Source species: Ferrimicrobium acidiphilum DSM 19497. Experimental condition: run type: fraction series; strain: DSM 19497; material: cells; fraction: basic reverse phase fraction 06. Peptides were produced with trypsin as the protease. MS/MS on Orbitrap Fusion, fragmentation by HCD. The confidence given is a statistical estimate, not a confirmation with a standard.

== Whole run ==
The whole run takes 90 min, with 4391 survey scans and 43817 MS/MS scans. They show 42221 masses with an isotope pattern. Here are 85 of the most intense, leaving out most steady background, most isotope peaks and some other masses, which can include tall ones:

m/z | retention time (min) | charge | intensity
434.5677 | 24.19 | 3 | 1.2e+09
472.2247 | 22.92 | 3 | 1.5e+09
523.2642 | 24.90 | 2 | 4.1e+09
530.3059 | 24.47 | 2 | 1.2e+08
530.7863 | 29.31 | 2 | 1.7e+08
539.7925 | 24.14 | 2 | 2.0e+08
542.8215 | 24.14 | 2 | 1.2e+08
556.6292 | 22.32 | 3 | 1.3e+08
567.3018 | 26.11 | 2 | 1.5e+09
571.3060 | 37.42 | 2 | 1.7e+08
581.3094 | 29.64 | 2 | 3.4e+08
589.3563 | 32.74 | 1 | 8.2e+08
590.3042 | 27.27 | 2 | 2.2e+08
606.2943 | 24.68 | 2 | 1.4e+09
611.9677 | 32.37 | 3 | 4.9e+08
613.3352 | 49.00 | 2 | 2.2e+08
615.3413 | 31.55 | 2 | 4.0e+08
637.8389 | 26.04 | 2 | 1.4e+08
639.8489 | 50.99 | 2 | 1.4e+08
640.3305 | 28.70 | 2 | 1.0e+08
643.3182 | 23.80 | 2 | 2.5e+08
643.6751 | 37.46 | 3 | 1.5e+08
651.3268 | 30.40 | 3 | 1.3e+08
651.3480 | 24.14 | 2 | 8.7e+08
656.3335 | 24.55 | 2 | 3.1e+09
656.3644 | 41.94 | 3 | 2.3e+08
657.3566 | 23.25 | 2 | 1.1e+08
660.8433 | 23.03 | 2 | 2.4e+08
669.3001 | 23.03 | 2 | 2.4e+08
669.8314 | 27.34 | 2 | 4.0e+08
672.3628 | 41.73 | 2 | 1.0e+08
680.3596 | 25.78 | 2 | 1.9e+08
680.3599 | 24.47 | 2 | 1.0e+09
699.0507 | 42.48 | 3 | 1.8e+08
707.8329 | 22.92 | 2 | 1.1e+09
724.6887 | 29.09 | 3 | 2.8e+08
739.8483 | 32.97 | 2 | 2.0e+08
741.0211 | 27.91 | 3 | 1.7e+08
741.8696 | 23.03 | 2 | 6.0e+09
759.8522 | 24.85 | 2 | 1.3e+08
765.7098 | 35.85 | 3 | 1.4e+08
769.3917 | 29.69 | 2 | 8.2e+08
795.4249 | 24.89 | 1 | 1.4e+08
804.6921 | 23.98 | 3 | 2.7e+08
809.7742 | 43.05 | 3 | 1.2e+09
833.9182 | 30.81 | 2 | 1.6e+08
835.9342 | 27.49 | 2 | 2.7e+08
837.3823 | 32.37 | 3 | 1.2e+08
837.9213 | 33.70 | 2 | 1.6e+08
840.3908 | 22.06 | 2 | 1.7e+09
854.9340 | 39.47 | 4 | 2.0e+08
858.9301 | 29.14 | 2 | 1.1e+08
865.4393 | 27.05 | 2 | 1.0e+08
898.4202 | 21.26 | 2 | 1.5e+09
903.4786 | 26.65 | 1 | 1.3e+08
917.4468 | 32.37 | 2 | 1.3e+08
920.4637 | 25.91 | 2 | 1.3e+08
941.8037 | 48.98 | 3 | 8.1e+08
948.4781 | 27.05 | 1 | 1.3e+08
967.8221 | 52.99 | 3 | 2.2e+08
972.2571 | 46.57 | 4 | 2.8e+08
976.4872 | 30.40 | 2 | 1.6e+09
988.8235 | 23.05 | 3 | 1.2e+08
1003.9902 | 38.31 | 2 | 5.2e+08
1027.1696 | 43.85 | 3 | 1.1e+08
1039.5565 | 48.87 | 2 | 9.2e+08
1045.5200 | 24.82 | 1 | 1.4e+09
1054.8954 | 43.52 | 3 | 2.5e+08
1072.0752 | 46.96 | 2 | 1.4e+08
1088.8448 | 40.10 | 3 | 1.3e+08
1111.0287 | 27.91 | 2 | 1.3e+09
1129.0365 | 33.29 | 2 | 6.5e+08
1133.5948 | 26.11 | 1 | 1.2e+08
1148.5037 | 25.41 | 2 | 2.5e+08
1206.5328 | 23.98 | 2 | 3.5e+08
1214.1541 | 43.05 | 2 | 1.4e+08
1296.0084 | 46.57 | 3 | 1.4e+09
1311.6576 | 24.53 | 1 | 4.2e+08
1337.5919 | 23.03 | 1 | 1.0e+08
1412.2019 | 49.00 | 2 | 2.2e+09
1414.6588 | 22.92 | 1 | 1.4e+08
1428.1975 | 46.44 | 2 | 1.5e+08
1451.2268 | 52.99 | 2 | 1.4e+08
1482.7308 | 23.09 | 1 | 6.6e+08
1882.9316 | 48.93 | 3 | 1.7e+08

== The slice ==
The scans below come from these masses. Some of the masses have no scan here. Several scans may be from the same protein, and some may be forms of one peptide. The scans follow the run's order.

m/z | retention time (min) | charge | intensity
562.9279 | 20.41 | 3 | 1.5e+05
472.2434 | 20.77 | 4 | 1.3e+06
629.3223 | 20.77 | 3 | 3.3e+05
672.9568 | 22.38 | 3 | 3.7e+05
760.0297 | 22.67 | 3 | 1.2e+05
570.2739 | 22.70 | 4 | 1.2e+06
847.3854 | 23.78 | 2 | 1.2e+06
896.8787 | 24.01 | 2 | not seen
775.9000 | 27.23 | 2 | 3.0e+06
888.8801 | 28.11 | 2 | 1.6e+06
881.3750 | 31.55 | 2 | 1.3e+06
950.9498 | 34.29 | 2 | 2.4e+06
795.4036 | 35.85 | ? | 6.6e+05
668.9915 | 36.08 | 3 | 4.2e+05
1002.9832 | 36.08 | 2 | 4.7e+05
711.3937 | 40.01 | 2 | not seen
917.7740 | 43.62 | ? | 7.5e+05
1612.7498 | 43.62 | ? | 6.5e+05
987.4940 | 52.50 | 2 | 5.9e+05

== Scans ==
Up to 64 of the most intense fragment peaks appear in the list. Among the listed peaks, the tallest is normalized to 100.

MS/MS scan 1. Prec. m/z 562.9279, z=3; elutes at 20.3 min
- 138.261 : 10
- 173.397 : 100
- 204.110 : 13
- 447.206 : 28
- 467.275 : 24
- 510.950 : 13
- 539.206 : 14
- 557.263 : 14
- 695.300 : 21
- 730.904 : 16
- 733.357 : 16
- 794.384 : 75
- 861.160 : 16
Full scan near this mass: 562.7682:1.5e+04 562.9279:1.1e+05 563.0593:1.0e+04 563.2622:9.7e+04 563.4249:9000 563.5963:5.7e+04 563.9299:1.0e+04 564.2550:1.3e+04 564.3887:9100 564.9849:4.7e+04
Sequence: VRPNPDDPTGNAM(ox)MR (0.30); alternatively VRPNPDDPTGNAMM(ox)R (0.30)
The doubt is over which residue is modified.
Source protein: Isoleucine--tRNA ligase (ileS, A0A0D8FWJ5), if the peptide is right
Interpreted peaks for the leading candidate:
- 447.206: y8^2+
- 467.275: b4
- 539.206: PNPDD internal
- 557.263: p-17^3+
- 695.300: y6
- 794.384: b7

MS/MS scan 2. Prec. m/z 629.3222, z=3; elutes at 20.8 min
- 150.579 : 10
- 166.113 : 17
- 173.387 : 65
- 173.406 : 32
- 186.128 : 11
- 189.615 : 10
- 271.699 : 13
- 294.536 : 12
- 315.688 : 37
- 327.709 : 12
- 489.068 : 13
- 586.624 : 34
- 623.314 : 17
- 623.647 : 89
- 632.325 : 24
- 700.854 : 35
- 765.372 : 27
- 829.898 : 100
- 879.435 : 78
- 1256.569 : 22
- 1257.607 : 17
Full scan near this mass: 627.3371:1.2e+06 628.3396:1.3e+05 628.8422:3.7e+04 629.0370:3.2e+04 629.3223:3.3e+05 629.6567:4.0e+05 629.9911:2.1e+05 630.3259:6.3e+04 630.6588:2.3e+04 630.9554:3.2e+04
Sequence: KVEEHIANYGDGIERR (0.90)
Source protein: Glutamine synthetase (glnII, A0A0D8FUH5)
Interpreted peaks:
- 166.113: y2^2+
- 315.688: y5^2+
- 586.624: y15^3+
- 623.314: b5
- 623.647: p-17^3+
- 632.325: y11^2+
- 700.854: y12^2+
- 765.372: y13^2+
- 829.898: y14^2+
- 879.435: y15^2+

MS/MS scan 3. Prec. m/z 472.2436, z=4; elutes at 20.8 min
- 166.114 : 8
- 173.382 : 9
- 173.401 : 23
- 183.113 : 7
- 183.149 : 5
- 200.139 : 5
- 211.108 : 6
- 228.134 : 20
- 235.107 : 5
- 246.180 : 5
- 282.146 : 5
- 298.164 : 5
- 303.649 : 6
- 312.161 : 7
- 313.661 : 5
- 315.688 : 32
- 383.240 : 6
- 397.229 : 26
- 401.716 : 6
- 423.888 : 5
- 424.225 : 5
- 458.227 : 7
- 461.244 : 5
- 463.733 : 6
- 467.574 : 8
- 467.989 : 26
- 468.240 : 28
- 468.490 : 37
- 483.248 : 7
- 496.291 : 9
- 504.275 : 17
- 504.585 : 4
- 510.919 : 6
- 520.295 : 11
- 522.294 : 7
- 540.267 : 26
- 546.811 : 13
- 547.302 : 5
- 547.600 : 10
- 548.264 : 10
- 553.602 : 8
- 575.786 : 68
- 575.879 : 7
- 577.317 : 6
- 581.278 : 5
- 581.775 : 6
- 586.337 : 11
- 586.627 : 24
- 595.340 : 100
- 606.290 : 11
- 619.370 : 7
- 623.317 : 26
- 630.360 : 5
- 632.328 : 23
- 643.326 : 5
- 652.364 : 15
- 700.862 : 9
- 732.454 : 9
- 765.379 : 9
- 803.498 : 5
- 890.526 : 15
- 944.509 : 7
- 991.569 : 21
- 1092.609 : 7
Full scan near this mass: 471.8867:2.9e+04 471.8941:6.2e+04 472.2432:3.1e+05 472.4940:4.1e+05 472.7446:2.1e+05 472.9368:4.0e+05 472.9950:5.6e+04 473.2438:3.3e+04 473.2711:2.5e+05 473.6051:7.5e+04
The same neutral mass as scan 2, in a different charge state and at about the same time. Recurring here: scan 2's b5, y2^2+, y5^2+, y11^2+, y12^2+, y13^2+ and y15^3+.
Sequence: KVEEHIANYGDGIERR (0.99)
Source protein: Glutamine synthetase (glnII, A0A0D8FUH5)
Interpreted peaks:
- 166.114: y2^2+
- 303.649: b5-17^2+
- 312.161: b5^2+
- 315.688: y5^2+
- 401.716: y7^2+
- 461.244: b8^2+
- 467.574: y12^3+
- 467.989: p-17^4+
- 468.240: p-17^4+ isotope
- 468.490: p-17^4+ 2nd isotope
- 483.248: y8^2+
- 540.267: y9^2+
- 553.602: y14^3+
- 575.786: y10^2+
- 586.627: y15^3+
- 606.290: b5-17
- 623.317: b5
- 632.328: y11^2+
- 700.862: y12^2+
- 765.379: y13^2+

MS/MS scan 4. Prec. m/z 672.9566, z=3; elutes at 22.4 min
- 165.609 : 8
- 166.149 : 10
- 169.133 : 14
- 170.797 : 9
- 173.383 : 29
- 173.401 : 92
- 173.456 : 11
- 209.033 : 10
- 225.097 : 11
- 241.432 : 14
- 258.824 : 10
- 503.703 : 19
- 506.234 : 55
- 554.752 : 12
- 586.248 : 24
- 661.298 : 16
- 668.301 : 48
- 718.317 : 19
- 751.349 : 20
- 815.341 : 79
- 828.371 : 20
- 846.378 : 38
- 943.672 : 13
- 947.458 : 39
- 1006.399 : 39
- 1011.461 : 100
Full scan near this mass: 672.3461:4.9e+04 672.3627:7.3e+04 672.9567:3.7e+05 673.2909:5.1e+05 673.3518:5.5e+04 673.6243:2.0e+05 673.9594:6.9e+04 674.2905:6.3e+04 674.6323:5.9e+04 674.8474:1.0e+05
Sequence: SHSFTTGQC(cam)PVM(ox)SYNRE (0.90)
Source protein: Glutathione-independent formaldehyde dehydrogenase (fdhA, A0A0D8FW21)
Interpreted peaks:
- 225.097: b2
- 503.703: b9^2+
- 506.234: y8^2+
- 586.248: y9^2+
- 661.298: b6
- 668.301: y5
- 718.317: b7
- 815.341: y6
- 828.371: b8-18
- 846.378: b8
- 947.458: y8-64
- 1006.399: b9
- 1011.461: y8

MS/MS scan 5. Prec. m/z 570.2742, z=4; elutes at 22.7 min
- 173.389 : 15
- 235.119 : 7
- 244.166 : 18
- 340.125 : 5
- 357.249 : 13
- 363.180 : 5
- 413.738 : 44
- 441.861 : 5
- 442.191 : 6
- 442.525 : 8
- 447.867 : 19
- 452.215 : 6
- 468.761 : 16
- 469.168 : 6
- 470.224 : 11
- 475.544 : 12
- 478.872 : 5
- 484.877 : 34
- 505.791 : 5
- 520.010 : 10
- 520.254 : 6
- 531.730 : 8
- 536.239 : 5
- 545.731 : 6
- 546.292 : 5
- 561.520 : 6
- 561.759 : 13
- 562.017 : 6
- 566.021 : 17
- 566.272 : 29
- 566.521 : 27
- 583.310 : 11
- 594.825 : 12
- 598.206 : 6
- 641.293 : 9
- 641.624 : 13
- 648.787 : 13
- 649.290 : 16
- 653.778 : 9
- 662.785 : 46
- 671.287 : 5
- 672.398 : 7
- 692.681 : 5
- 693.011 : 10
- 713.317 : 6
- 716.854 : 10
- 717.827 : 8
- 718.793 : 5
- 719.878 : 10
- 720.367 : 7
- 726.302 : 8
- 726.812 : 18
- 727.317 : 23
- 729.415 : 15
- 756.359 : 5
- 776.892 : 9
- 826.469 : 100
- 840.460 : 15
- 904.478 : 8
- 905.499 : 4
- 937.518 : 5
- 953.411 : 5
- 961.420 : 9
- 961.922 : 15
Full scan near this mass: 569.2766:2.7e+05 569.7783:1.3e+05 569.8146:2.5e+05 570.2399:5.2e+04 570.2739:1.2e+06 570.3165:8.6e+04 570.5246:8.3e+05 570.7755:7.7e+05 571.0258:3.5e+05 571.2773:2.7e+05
Sequence: SDHEEKNSYPHQPGSLDLPK (0.99)
Source protein: Isoleucine--tRNA ligase (ileS, A0A0D8FWJ5)
Interpreted peaks:
- 235.119: PH internal
- 244.166: y2
- 340.125: b3
- 357.249: y3
- 363.180: PHQ internal
- 413.738: y8^2+
- 442.191: b11^3+
- 442.525: b11^3+ isotope
- 468.761: y9-18^2+
- 469.168: b4
- 470.224: PGSLD internal
- 484.877: b12^3+
- 536.239: b14^3+
- 545.731: b9^2+
- 546.292: y10^2+
- 566.021: p-17^4+
- 566.272: p-17^4+ isotope
- 566.521: p-17^4+ 2nd isotope
- 583.310: PGSLDL internal
- 594.825: y11^2+
- 598.206: b5
- 641.293: b17^3+
- 641.624: b17^3+ isotope
- 653.778: b11-18^2+
- 662.785: b11^2+
- 672.398: y6
- 692.681: y18^3+
- 693.011: y18^3+ isotope
- 719.878: y13^2+
- 726.302: b6
- 726.812: b12^2+
- 727.317: b12^2+ isotope
- 729.415: y7
- 776.892: y14^2+
- 826.469: y8
- 961.420: b17^2+
- 961.922: b17^2+ isotope

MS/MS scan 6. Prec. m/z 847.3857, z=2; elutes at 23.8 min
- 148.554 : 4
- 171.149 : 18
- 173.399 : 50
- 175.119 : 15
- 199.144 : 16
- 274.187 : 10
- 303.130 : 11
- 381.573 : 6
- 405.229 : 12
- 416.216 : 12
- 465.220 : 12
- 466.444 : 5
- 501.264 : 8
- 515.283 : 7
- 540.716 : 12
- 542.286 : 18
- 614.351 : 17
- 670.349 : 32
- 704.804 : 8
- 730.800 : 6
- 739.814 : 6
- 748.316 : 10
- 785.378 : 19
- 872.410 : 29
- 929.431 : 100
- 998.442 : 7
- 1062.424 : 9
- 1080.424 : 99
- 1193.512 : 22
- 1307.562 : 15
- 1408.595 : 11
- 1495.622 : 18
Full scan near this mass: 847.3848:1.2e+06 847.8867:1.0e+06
Sequence: VVSTNIC(triox)GSDQHMVR (0.90)
Source protein: Glutathione-independent formaldehyde dehydrogenase (fdhA, A0A0D8FW21)
Interpreted peaks:
- 171.149: a2
- 175.119: y1
- 199.144: b2
- 274.187: y2
- 303.130: STN internal
- 405.229: y3
- 416.216: STNI internal
- 465.220: y8^2+
- 501.264: b5
- 540.716: y9^2+
- 542.286: y4
- 614.351: b6
- 670.349: y5
- 704.804: y12^2+
- 739.814: y13-17^2+
- 748.316: y13^2+
- 785.378: y6
- 872.410: y7
- 929.431: y8
- 1062.424: y9-18
- 1080.424: y9
- 1193.512: y10
- 1307.562: y11
- 1408.595: y12
- 1495.622: y13

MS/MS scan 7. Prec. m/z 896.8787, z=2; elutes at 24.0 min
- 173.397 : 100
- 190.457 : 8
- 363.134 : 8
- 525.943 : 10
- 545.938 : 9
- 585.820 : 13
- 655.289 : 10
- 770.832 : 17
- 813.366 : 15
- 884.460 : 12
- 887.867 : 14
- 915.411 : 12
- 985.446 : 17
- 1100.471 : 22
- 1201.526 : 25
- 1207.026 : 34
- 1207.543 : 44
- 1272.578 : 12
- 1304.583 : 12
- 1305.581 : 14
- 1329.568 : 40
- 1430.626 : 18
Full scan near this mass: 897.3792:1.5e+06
Sequence: SM(ox)QTGATDATSAFM(ox)EGR (0.99)
Source protein: SCP-2 sterol transfer family protein (FEAC_01520, A0A0D8FY64)
Interpreted peaks:
- 363.134: b3
- 655.289: y5
- 813.366: y7
- 887.867: p-18^2+
- 985.446: y9
- 1100.471: y10
- 1201.526: y11
- 1329.568: y13
- 1430.626: y14

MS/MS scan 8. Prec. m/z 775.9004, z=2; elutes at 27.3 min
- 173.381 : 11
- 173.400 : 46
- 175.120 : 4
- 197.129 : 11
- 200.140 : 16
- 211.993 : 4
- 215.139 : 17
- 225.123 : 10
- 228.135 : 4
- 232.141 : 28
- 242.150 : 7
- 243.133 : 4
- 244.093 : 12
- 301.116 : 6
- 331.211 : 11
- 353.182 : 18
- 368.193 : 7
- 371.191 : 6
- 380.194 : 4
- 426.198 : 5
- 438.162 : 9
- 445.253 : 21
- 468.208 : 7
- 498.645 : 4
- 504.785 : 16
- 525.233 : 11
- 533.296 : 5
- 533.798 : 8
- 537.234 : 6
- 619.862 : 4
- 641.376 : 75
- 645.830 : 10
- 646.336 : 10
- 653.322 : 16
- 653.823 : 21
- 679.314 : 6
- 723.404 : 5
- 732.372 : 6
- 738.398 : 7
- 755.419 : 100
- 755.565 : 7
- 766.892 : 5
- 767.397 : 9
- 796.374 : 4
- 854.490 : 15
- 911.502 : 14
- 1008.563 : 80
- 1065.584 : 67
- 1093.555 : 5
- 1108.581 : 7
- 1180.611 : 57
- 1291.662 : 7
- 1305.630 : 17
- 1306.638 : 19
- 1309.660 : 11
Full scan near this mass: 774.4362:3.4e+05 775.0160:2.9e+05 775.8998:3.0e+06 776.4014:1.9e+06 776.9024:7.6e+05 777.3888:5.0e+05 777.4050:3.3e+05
Sequence: ELQDGPGVNPVNVGR (0.99)
Source protein: Glutathione-independent formaldehyde dehydrogenase (fdhA, A0A0D8FW21)
Interpreted peaks:
- 175.120: y1
- 197.129: PV internal
- 215.139: a2
- 225.123: b2-18
- 232.141: y2
- 242.150: LQ internal
- 243.133: b2
- 244.093: QD internal
- 301.116: QDG internal
- 331.211: y3
- 353.182: b3-18
- 368.193: PGVN internal
- 371.191: b3
- 445.253: y4
- 468.208: b4-18
- 504.785: y10^2+
- 525.233: b5-18
- 533.296: y11^2+
- 641.376: y6
- 645.830: y13-18^2+
- 646.336: y13-18^2+ isotope
- 738.398: y7-17
- 755.419: y7
- 766.892: p-18^2+
- 767.397: p-17^2+
- 854.490: y8
- 911.502: y9
- 1008.563: y10
- 1065.584: y11
- 1180.611: y12

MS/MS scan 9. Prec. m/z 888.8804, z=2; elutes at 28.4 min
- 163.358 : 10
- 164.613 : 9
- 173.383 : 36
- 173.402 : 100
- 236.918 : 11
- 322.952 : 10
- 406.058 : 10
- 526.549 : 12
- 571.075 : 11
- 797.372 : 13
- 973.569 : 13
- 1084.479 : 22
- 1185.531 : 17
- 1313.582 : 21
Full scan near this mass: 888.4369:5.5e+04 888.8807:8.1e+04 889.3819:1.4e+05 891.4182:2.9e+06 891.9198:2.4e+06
Relative to scan 7, this peptide measures about 16.00 Da lighter. Shifted by that mass: scan 7's y7 to 797.372, y10 to 1084.479, y11 to 1185.531, y13 to 1313.582.
Sequence: SM(ox)QTGATDATSAFMEGR (0.90)
Source protein: SCP-2 sterol transfer family protein (FEAC_01520, A0A0D8FY64)
Interpreted peaks:
- 797.372: y7
- 1084.479: y10
- 1185.531: y11
- 1313.582: y13

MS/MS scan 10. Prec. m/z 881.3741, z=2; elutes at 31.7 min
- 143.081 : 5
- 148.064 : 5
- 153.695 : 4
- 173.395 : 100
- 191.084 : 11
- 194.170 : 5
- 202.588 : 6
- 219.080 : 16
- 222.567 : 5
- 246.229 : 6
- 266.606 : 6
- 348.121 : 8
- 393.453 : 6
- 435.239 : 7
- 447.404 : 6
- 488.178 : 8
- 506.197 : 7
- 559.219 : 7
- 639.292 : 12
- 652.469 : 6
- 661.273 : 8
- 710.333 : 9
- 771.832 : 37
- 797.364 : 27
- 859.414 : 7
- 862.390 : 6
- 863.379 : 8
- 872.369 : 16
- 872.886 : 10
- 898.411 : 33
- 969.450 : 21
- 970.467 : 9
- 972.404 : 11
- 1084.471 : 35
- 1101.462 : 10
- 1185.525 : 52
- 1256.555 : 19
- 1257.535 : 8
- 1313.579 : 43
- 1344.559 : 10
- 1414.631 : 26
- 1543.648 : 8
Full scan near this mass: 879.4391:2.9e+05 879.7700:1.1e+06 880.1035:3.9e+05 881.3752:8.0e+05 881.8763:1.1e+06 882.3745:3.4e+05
Relative to scan 9, this peptide measures about 15.01 Da lighter. Shared peaks include scan 9's y7, y10, y11 and y13.
Sequence: SMQ(deam)TGATDATSAFMEGR (0.99)
Source protein: SCP-2 sterol transfer family protein (FEAC_01520, A0A0D8FY64)
Interpreted peaks:
- 191.084: a2
- 219.080: b2
- 348.121: b3
- 488.178: b5-18
- 506.197: b5
- 559.219: b6-18
- 639.292: y5
- 710.333: y6
- 797.364: y7
- 872.369: p-18^2+
- 898.411: y8
- 969.450: y9
- 1084.471: y10
- 1185.525: y11
- 1256.555: y12
- 1313.579: y13
- 1414.631: y14
- 1543.648: y15

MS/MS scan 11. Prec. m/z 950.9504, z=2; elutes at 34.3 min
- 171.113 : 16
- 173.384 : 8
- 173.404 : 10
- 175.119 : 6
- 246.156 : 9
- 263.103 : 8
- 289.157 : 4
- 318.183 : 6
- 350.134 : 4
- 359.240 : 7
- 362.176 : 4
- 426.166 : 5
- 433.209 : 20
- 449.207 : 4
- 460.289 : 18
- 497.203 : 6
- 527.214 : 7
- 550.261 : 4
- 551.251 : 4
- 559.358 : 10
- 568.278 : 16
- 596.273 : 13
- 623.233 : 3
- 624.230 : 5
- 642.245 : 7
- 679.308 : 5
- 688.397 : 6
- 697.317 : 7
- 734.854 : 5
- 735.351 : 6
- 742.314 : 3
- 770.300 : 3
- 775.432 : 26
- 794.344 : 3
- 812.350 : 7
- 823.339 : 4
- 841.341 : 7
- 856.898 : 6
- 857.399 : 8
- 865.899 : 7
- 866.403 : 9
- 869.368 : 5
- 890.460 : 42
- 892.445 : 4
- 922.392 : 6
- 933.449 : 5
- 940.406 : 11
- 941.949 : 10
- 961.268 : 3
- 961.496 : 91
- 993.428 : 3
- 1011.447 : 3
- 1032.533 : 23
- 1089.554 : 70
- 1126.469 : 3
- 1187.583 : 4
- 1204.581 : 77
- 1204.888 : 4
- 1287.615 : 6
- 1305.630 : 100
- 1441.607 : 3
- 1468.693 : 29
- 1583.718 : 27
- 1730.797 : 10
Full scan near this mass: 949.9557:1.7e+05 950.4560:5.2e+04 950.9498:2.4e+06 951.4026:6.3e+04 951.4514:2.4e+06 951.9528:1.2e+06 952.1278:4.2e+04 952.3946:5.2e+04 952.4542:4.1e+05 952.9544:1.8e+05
Sequence: AVFDYTDGAADSEVTLAR (0.99)
Source protein: (S)-mandelate dehydrogenase (mdlB2, A0A0D8FUE4)
Interpreted peaks:
- 171.113: b2
- 175.119: y1
- 246.156: y2
- 263.103: FD internal
- 318.183: b3
- 359.240: y3
- 426.166: FDY internal
- 433.209: b4
- 460.289: y4
- 527.214: FDYT internal
- 559.358: y5
- 568.278: a5
- 596.273: b5
- 679.308: b6-18
- 688.397: y6
- 697.317: b6
- 734.854: y14^2+
- 735.351: y14^2+ isotope
- 775.432: y7
- 794.344: b7-18
- 812.350: b7
- 856.898: y16-18^2+
- 857.399: y16-18^2+ isotope
- 865.899: y16^2+
- 866.403: y16^2+ isotope
- 869.368: b8
- 890.460: y8
- 922.392: b9-18
- 940.406: b9
- 941.949: p-18^2+
- 961.496: y9
- 993.428: b10-18
- 1011.447: b10
- 1032.533: y10
- 1089.554: y11
- 1126.469: b11
- 1204.581: y12
- 1287.615: y13-18
- 1305.630: y13
- 1441.607: b14
- 1468.693: y14
- 1583.718: y15
- 1730.797: y16

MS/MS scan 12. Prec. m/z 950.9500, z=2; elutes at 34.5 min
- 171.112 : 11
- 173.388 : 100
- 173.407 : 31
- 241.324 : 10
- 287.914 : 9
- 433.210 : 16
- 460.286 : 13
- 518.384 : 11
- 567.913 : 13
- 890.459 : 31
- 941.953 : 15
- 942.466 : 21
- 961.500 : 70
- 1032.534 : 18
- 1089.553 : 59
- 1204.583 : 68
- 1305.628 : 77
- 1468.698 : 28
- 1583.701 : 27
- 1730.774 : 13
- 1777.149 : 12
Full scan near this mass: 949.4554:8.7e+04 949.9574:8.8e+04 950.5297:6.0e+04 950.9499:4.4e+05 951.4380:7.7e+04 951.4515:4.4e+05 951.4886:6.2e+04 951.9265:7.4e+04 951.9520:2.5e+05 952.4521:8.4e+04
Same precursor as scan 11 and at about the same time. Shared peaks include that scan's y9, y10, y11, y12, y13, y14, y15 and y16.
Sequence: AVFDYTDGAADSEVTLAR (0.99)
Source protein: (S)-mandelate dehydrogenase (mdlB2, A0A0D8FUE4)
Interpreted peaks:
- 171.112: b2
- 433.210: b4
- 460.286: y4
- 890.459: y8
- 941.953: p-18^2+
- 961.500: y9
- 1032.534: y10
- 1089.553: y11
- 1204.583: y12
- 1305.628: y13
- 1468.698: y14
- 1583.701: y15
- 1730.774: y16

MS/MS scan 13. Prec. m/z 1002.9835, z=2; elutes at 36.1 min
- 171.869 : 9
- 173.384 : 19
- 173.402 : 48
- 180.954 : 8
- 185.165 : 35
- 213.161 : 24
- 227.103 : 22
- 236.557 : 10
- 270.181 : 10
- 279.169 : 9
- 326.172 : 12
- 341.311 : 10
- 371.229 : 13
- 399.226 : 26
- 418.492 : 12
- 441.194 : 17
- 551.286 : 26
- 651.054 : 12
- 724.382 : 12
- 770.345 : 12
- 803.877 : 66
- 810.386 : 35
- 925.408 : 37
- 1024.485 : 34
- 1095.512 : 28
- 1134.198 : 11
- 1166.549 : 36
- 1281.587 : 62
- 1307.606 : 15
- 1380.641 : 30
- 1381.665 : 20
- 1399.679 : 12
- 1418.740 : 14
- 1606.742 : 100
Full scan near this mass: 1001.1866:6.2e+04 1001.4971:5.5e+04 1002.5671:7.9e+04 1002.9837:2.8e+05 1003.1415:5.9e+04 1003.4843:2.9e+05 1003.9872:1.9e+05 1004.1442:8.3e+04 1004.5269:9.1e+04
Sequence: LVGEPEVDAAVDC(cam)VGFEAK (0.99)
Source protein: Glutathione-independent formaldehyde dehydrogenase (fdhA, A0A0D8FW21)
Interpreted peaks:
- 185.165: a2
- 213.161: b2
- 227.103: EP internal
- 270.181: b3
- 326.172: PEV internal
- 371.229: a4
- 399.226: b4
- 551.286: y5
- 724.382: b7
- 803.877: y15^2+
- 810.386: y7
- 925.408: y8
- 1024.485: y9
- 1095.512: y10
- 1166.549: y11
- 1281.587: y12
- 1380.641: y13
- 1606.742: y15

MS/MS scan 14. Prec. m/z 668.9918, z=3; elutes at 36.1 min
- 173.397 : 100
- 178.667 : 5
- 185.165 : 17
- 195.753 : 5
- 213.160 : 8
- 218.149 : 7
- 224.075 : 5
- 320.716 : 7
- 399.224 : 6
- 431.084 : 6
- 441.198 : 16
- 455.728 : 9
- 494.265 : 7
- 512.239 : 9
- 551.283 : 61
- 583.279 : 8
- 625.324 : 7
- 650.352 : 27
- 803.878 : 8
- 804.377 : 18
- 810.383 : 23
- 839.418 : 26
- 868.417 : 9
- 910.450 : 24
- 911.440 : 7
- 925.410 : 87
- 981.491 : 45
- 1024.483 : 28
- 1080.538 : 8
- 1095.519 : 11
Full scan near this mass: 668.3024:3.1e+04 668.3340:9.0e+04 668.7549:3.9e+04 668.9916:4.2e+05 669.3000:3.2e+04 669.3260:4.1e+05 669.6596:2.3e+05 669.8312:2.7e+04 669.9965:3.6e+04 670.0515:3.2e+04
Same neutral mass as scan 13, in a different charge state and at about the same time. Recurring here: that scan's b2, b4, y5, y7, y8, y9, y10 and y15^2+.
Sequence: LVGEPEVDAAVDC(cam)VGFEAK (0.99)
Source protein: Glutathione-independent formaldehyde dehydrogenase (fdhA, A0A0D8FW21)
Interpreted peaks:
- 185.165: a2
- 213.160: b2
- 218.149: y2
- 399.224: b4
- 441.198: PEVD internal
- 494.265: y4
- 512.239: PEVDA internal
- 551.283: y5
- 625.324: b6
- 650.352: y6
- 803.878: y15^2+
- 810.383: y7
- 839.418: b8
- 910.450: b9
- 925.410: y8
- 981.491: b10
- 1024.483: y9
- 1095.519: y10

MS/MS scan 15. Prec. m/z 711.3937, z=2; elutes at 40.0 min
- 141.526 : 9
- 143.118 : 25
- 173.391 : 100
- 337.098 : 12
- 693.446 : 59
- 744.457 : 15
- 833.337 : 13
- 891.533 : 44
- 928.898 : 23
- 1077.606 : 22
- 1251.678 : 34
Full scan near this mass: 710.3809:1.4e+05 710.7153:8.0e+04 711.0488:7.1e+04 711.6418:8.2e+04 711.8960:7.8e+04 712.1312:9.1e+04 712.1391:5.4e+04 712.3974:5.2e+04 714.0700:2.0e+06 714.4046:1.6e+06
Sequence: AVSSWFVNVTAIK (0.90)
Source protein: Isoleucine--tRNA ligase (ileS, A0A0D8FWJ5)
Interpreted peaks:
- 143.118: a2
- 744.457: y7
- 891.533: y8
- 1077.606: y9
- 1251.678: y11

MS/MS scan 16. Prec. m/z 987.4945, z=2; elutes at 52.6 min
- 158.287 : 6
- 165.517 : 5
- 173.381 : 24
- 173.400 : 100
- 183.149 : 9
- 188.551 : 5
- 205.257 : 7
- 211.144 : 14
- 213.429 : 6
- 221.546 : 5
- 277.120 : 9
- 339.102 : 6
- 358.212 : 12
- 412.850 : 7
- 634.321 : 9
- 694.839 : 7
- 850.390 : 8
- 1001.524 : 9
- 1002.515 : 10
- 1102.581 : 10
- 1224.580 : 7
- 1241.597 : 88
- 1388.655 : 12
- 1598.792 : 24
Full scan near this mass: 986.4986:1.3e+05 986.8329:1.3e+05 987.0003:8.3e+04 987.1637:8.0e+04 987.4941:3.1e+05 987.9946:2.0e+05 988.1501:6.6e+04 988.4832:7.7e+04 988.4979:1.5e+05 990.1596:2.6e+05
Sequence: EFVPLFPFFSGTPN(deam)AFR (0.70)
Source protein: Isoleucine--tRNA ligase (ileS, A0A0D8FWJ5), if the peptide is right
Interpreted peaks:
- 277.120: b2
- 358.212: PLF internal
- 694.839: y12^2+
- 850.390: y8
- 1224.580: y11-17
- 1241.597: y11
- 1388.655: y12
- 1598.792: y14

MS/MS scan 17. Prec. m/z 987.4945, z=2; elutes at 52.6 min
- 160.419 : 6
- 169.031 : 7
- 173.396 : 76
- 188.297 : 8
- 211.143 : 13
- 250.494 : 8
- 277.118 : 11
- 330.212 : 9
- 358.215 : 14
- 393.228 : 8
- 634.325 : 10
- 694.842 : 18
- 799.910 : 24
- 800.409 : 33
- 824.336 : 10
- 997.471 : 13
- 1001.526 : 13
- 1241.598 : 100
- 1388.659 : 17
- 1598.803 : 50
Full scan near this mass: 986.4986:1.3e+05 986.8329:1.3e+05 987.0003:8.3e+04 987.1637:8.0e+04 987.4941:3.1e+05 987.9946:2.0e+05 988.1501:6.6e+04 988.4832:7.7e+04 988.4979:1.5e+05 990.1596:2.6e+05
Sequence: EFVPLFPFFSGTPN(deam)AFR (0.85)
Source protein: Isoleucine--tRNA ligase (ileS, A0A0D8FWJ5)
Interpreted peaks:
- 211.143: PL internal
- 277.118: b2
- 358.215: PLF internal
- 393.228: y3
- 694.842: y12^2+
- 799.910: y14^2+
- 800.409: y14^2+ isotope
- 997.471: y9
- 1241.598: y11
- 1388.659: y12
- 1598.803: y14

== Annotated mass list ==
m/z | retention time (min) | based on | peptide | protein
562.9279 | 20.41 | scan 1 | VRPNPDDPTGNAM(ox)MR (only a guess) | ileS, if the peptide is right
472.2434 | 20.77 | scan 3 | KVEEHIANYGDGIERR | glnII
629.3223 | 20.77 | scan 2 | KVEEHIANYGDGIERR | glnII
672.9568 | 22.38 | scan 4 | SHSFTTGQC(cam)PVM(ox)SYNRE | fdhA
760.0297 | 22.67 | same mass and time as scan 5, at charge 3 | SDHEEKNSYPHQPGSLDLPK | ileS
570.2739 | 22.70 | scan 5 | SDHEEKNSYPHQPGSLDLPK | ileS
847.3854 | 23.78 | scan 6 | VVSTNIC(triox)GSDQHMVR | fdhA
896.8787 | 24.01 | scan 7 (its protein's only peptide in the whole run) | SM(ox)QTGATDATSAFM(ox)EGR | SCP-2 sterol transfer family protein (A0A0D8FY64) (rests on one peptide)
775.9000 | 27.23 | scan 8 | ELQDGPGVNPVNVGR | fdhA
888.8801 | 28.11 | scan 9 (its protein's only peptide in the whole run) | SM(ox)QTGATDATSAFMEGR | SCP-2 sterol transfer family protein (A0A0D8FY64) (rests on one peptide)
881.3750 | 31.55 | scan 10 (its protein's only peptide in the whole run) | SMQ(deam)TGATDATSAFMEGR | SCP-2 sterol transfer family protein (A0A0D8FY64) (rests on one peptide)
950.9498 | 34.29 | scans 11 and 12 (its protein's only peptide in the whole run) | AVFDYTDGAADSEVTLAR | mdlB2 (rests on one peptide)
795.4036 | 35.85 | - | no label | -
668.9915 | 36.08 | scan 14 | LVGEPEVDAAVDC(cam)VGFEAK | fdhA
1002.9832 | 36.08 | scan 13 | LVGEPEVDAAVDC(cam)VGFEAK | fdhA
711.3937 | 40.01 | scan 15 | AVSSWFVNVTAIK | ileS
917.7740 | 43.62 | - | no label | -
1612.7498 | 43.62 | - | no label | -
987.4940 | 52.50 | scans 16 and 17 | EFVPLFPFFSGTPN(deam)AFR | ileS

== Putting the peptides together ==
- Scans 4, 6, 8, 13 and 14: 4 peptides of Glutathione-independent formaldehyde dehydrogenase (fdhA, A0A0D8FW21). These scans cover residues 26-40, 50-64, 259-277 and 338-354 of its 405 residues.
- Scans 5, 15 and 17: 3 peptides of Isoleucine--tRNA ligase (ileS, A0A0D8FWJ5). These scans cover residues 2-21, 313-329 and 429-441 of its 1070 residues. Scans 1 and 16 may belong here too.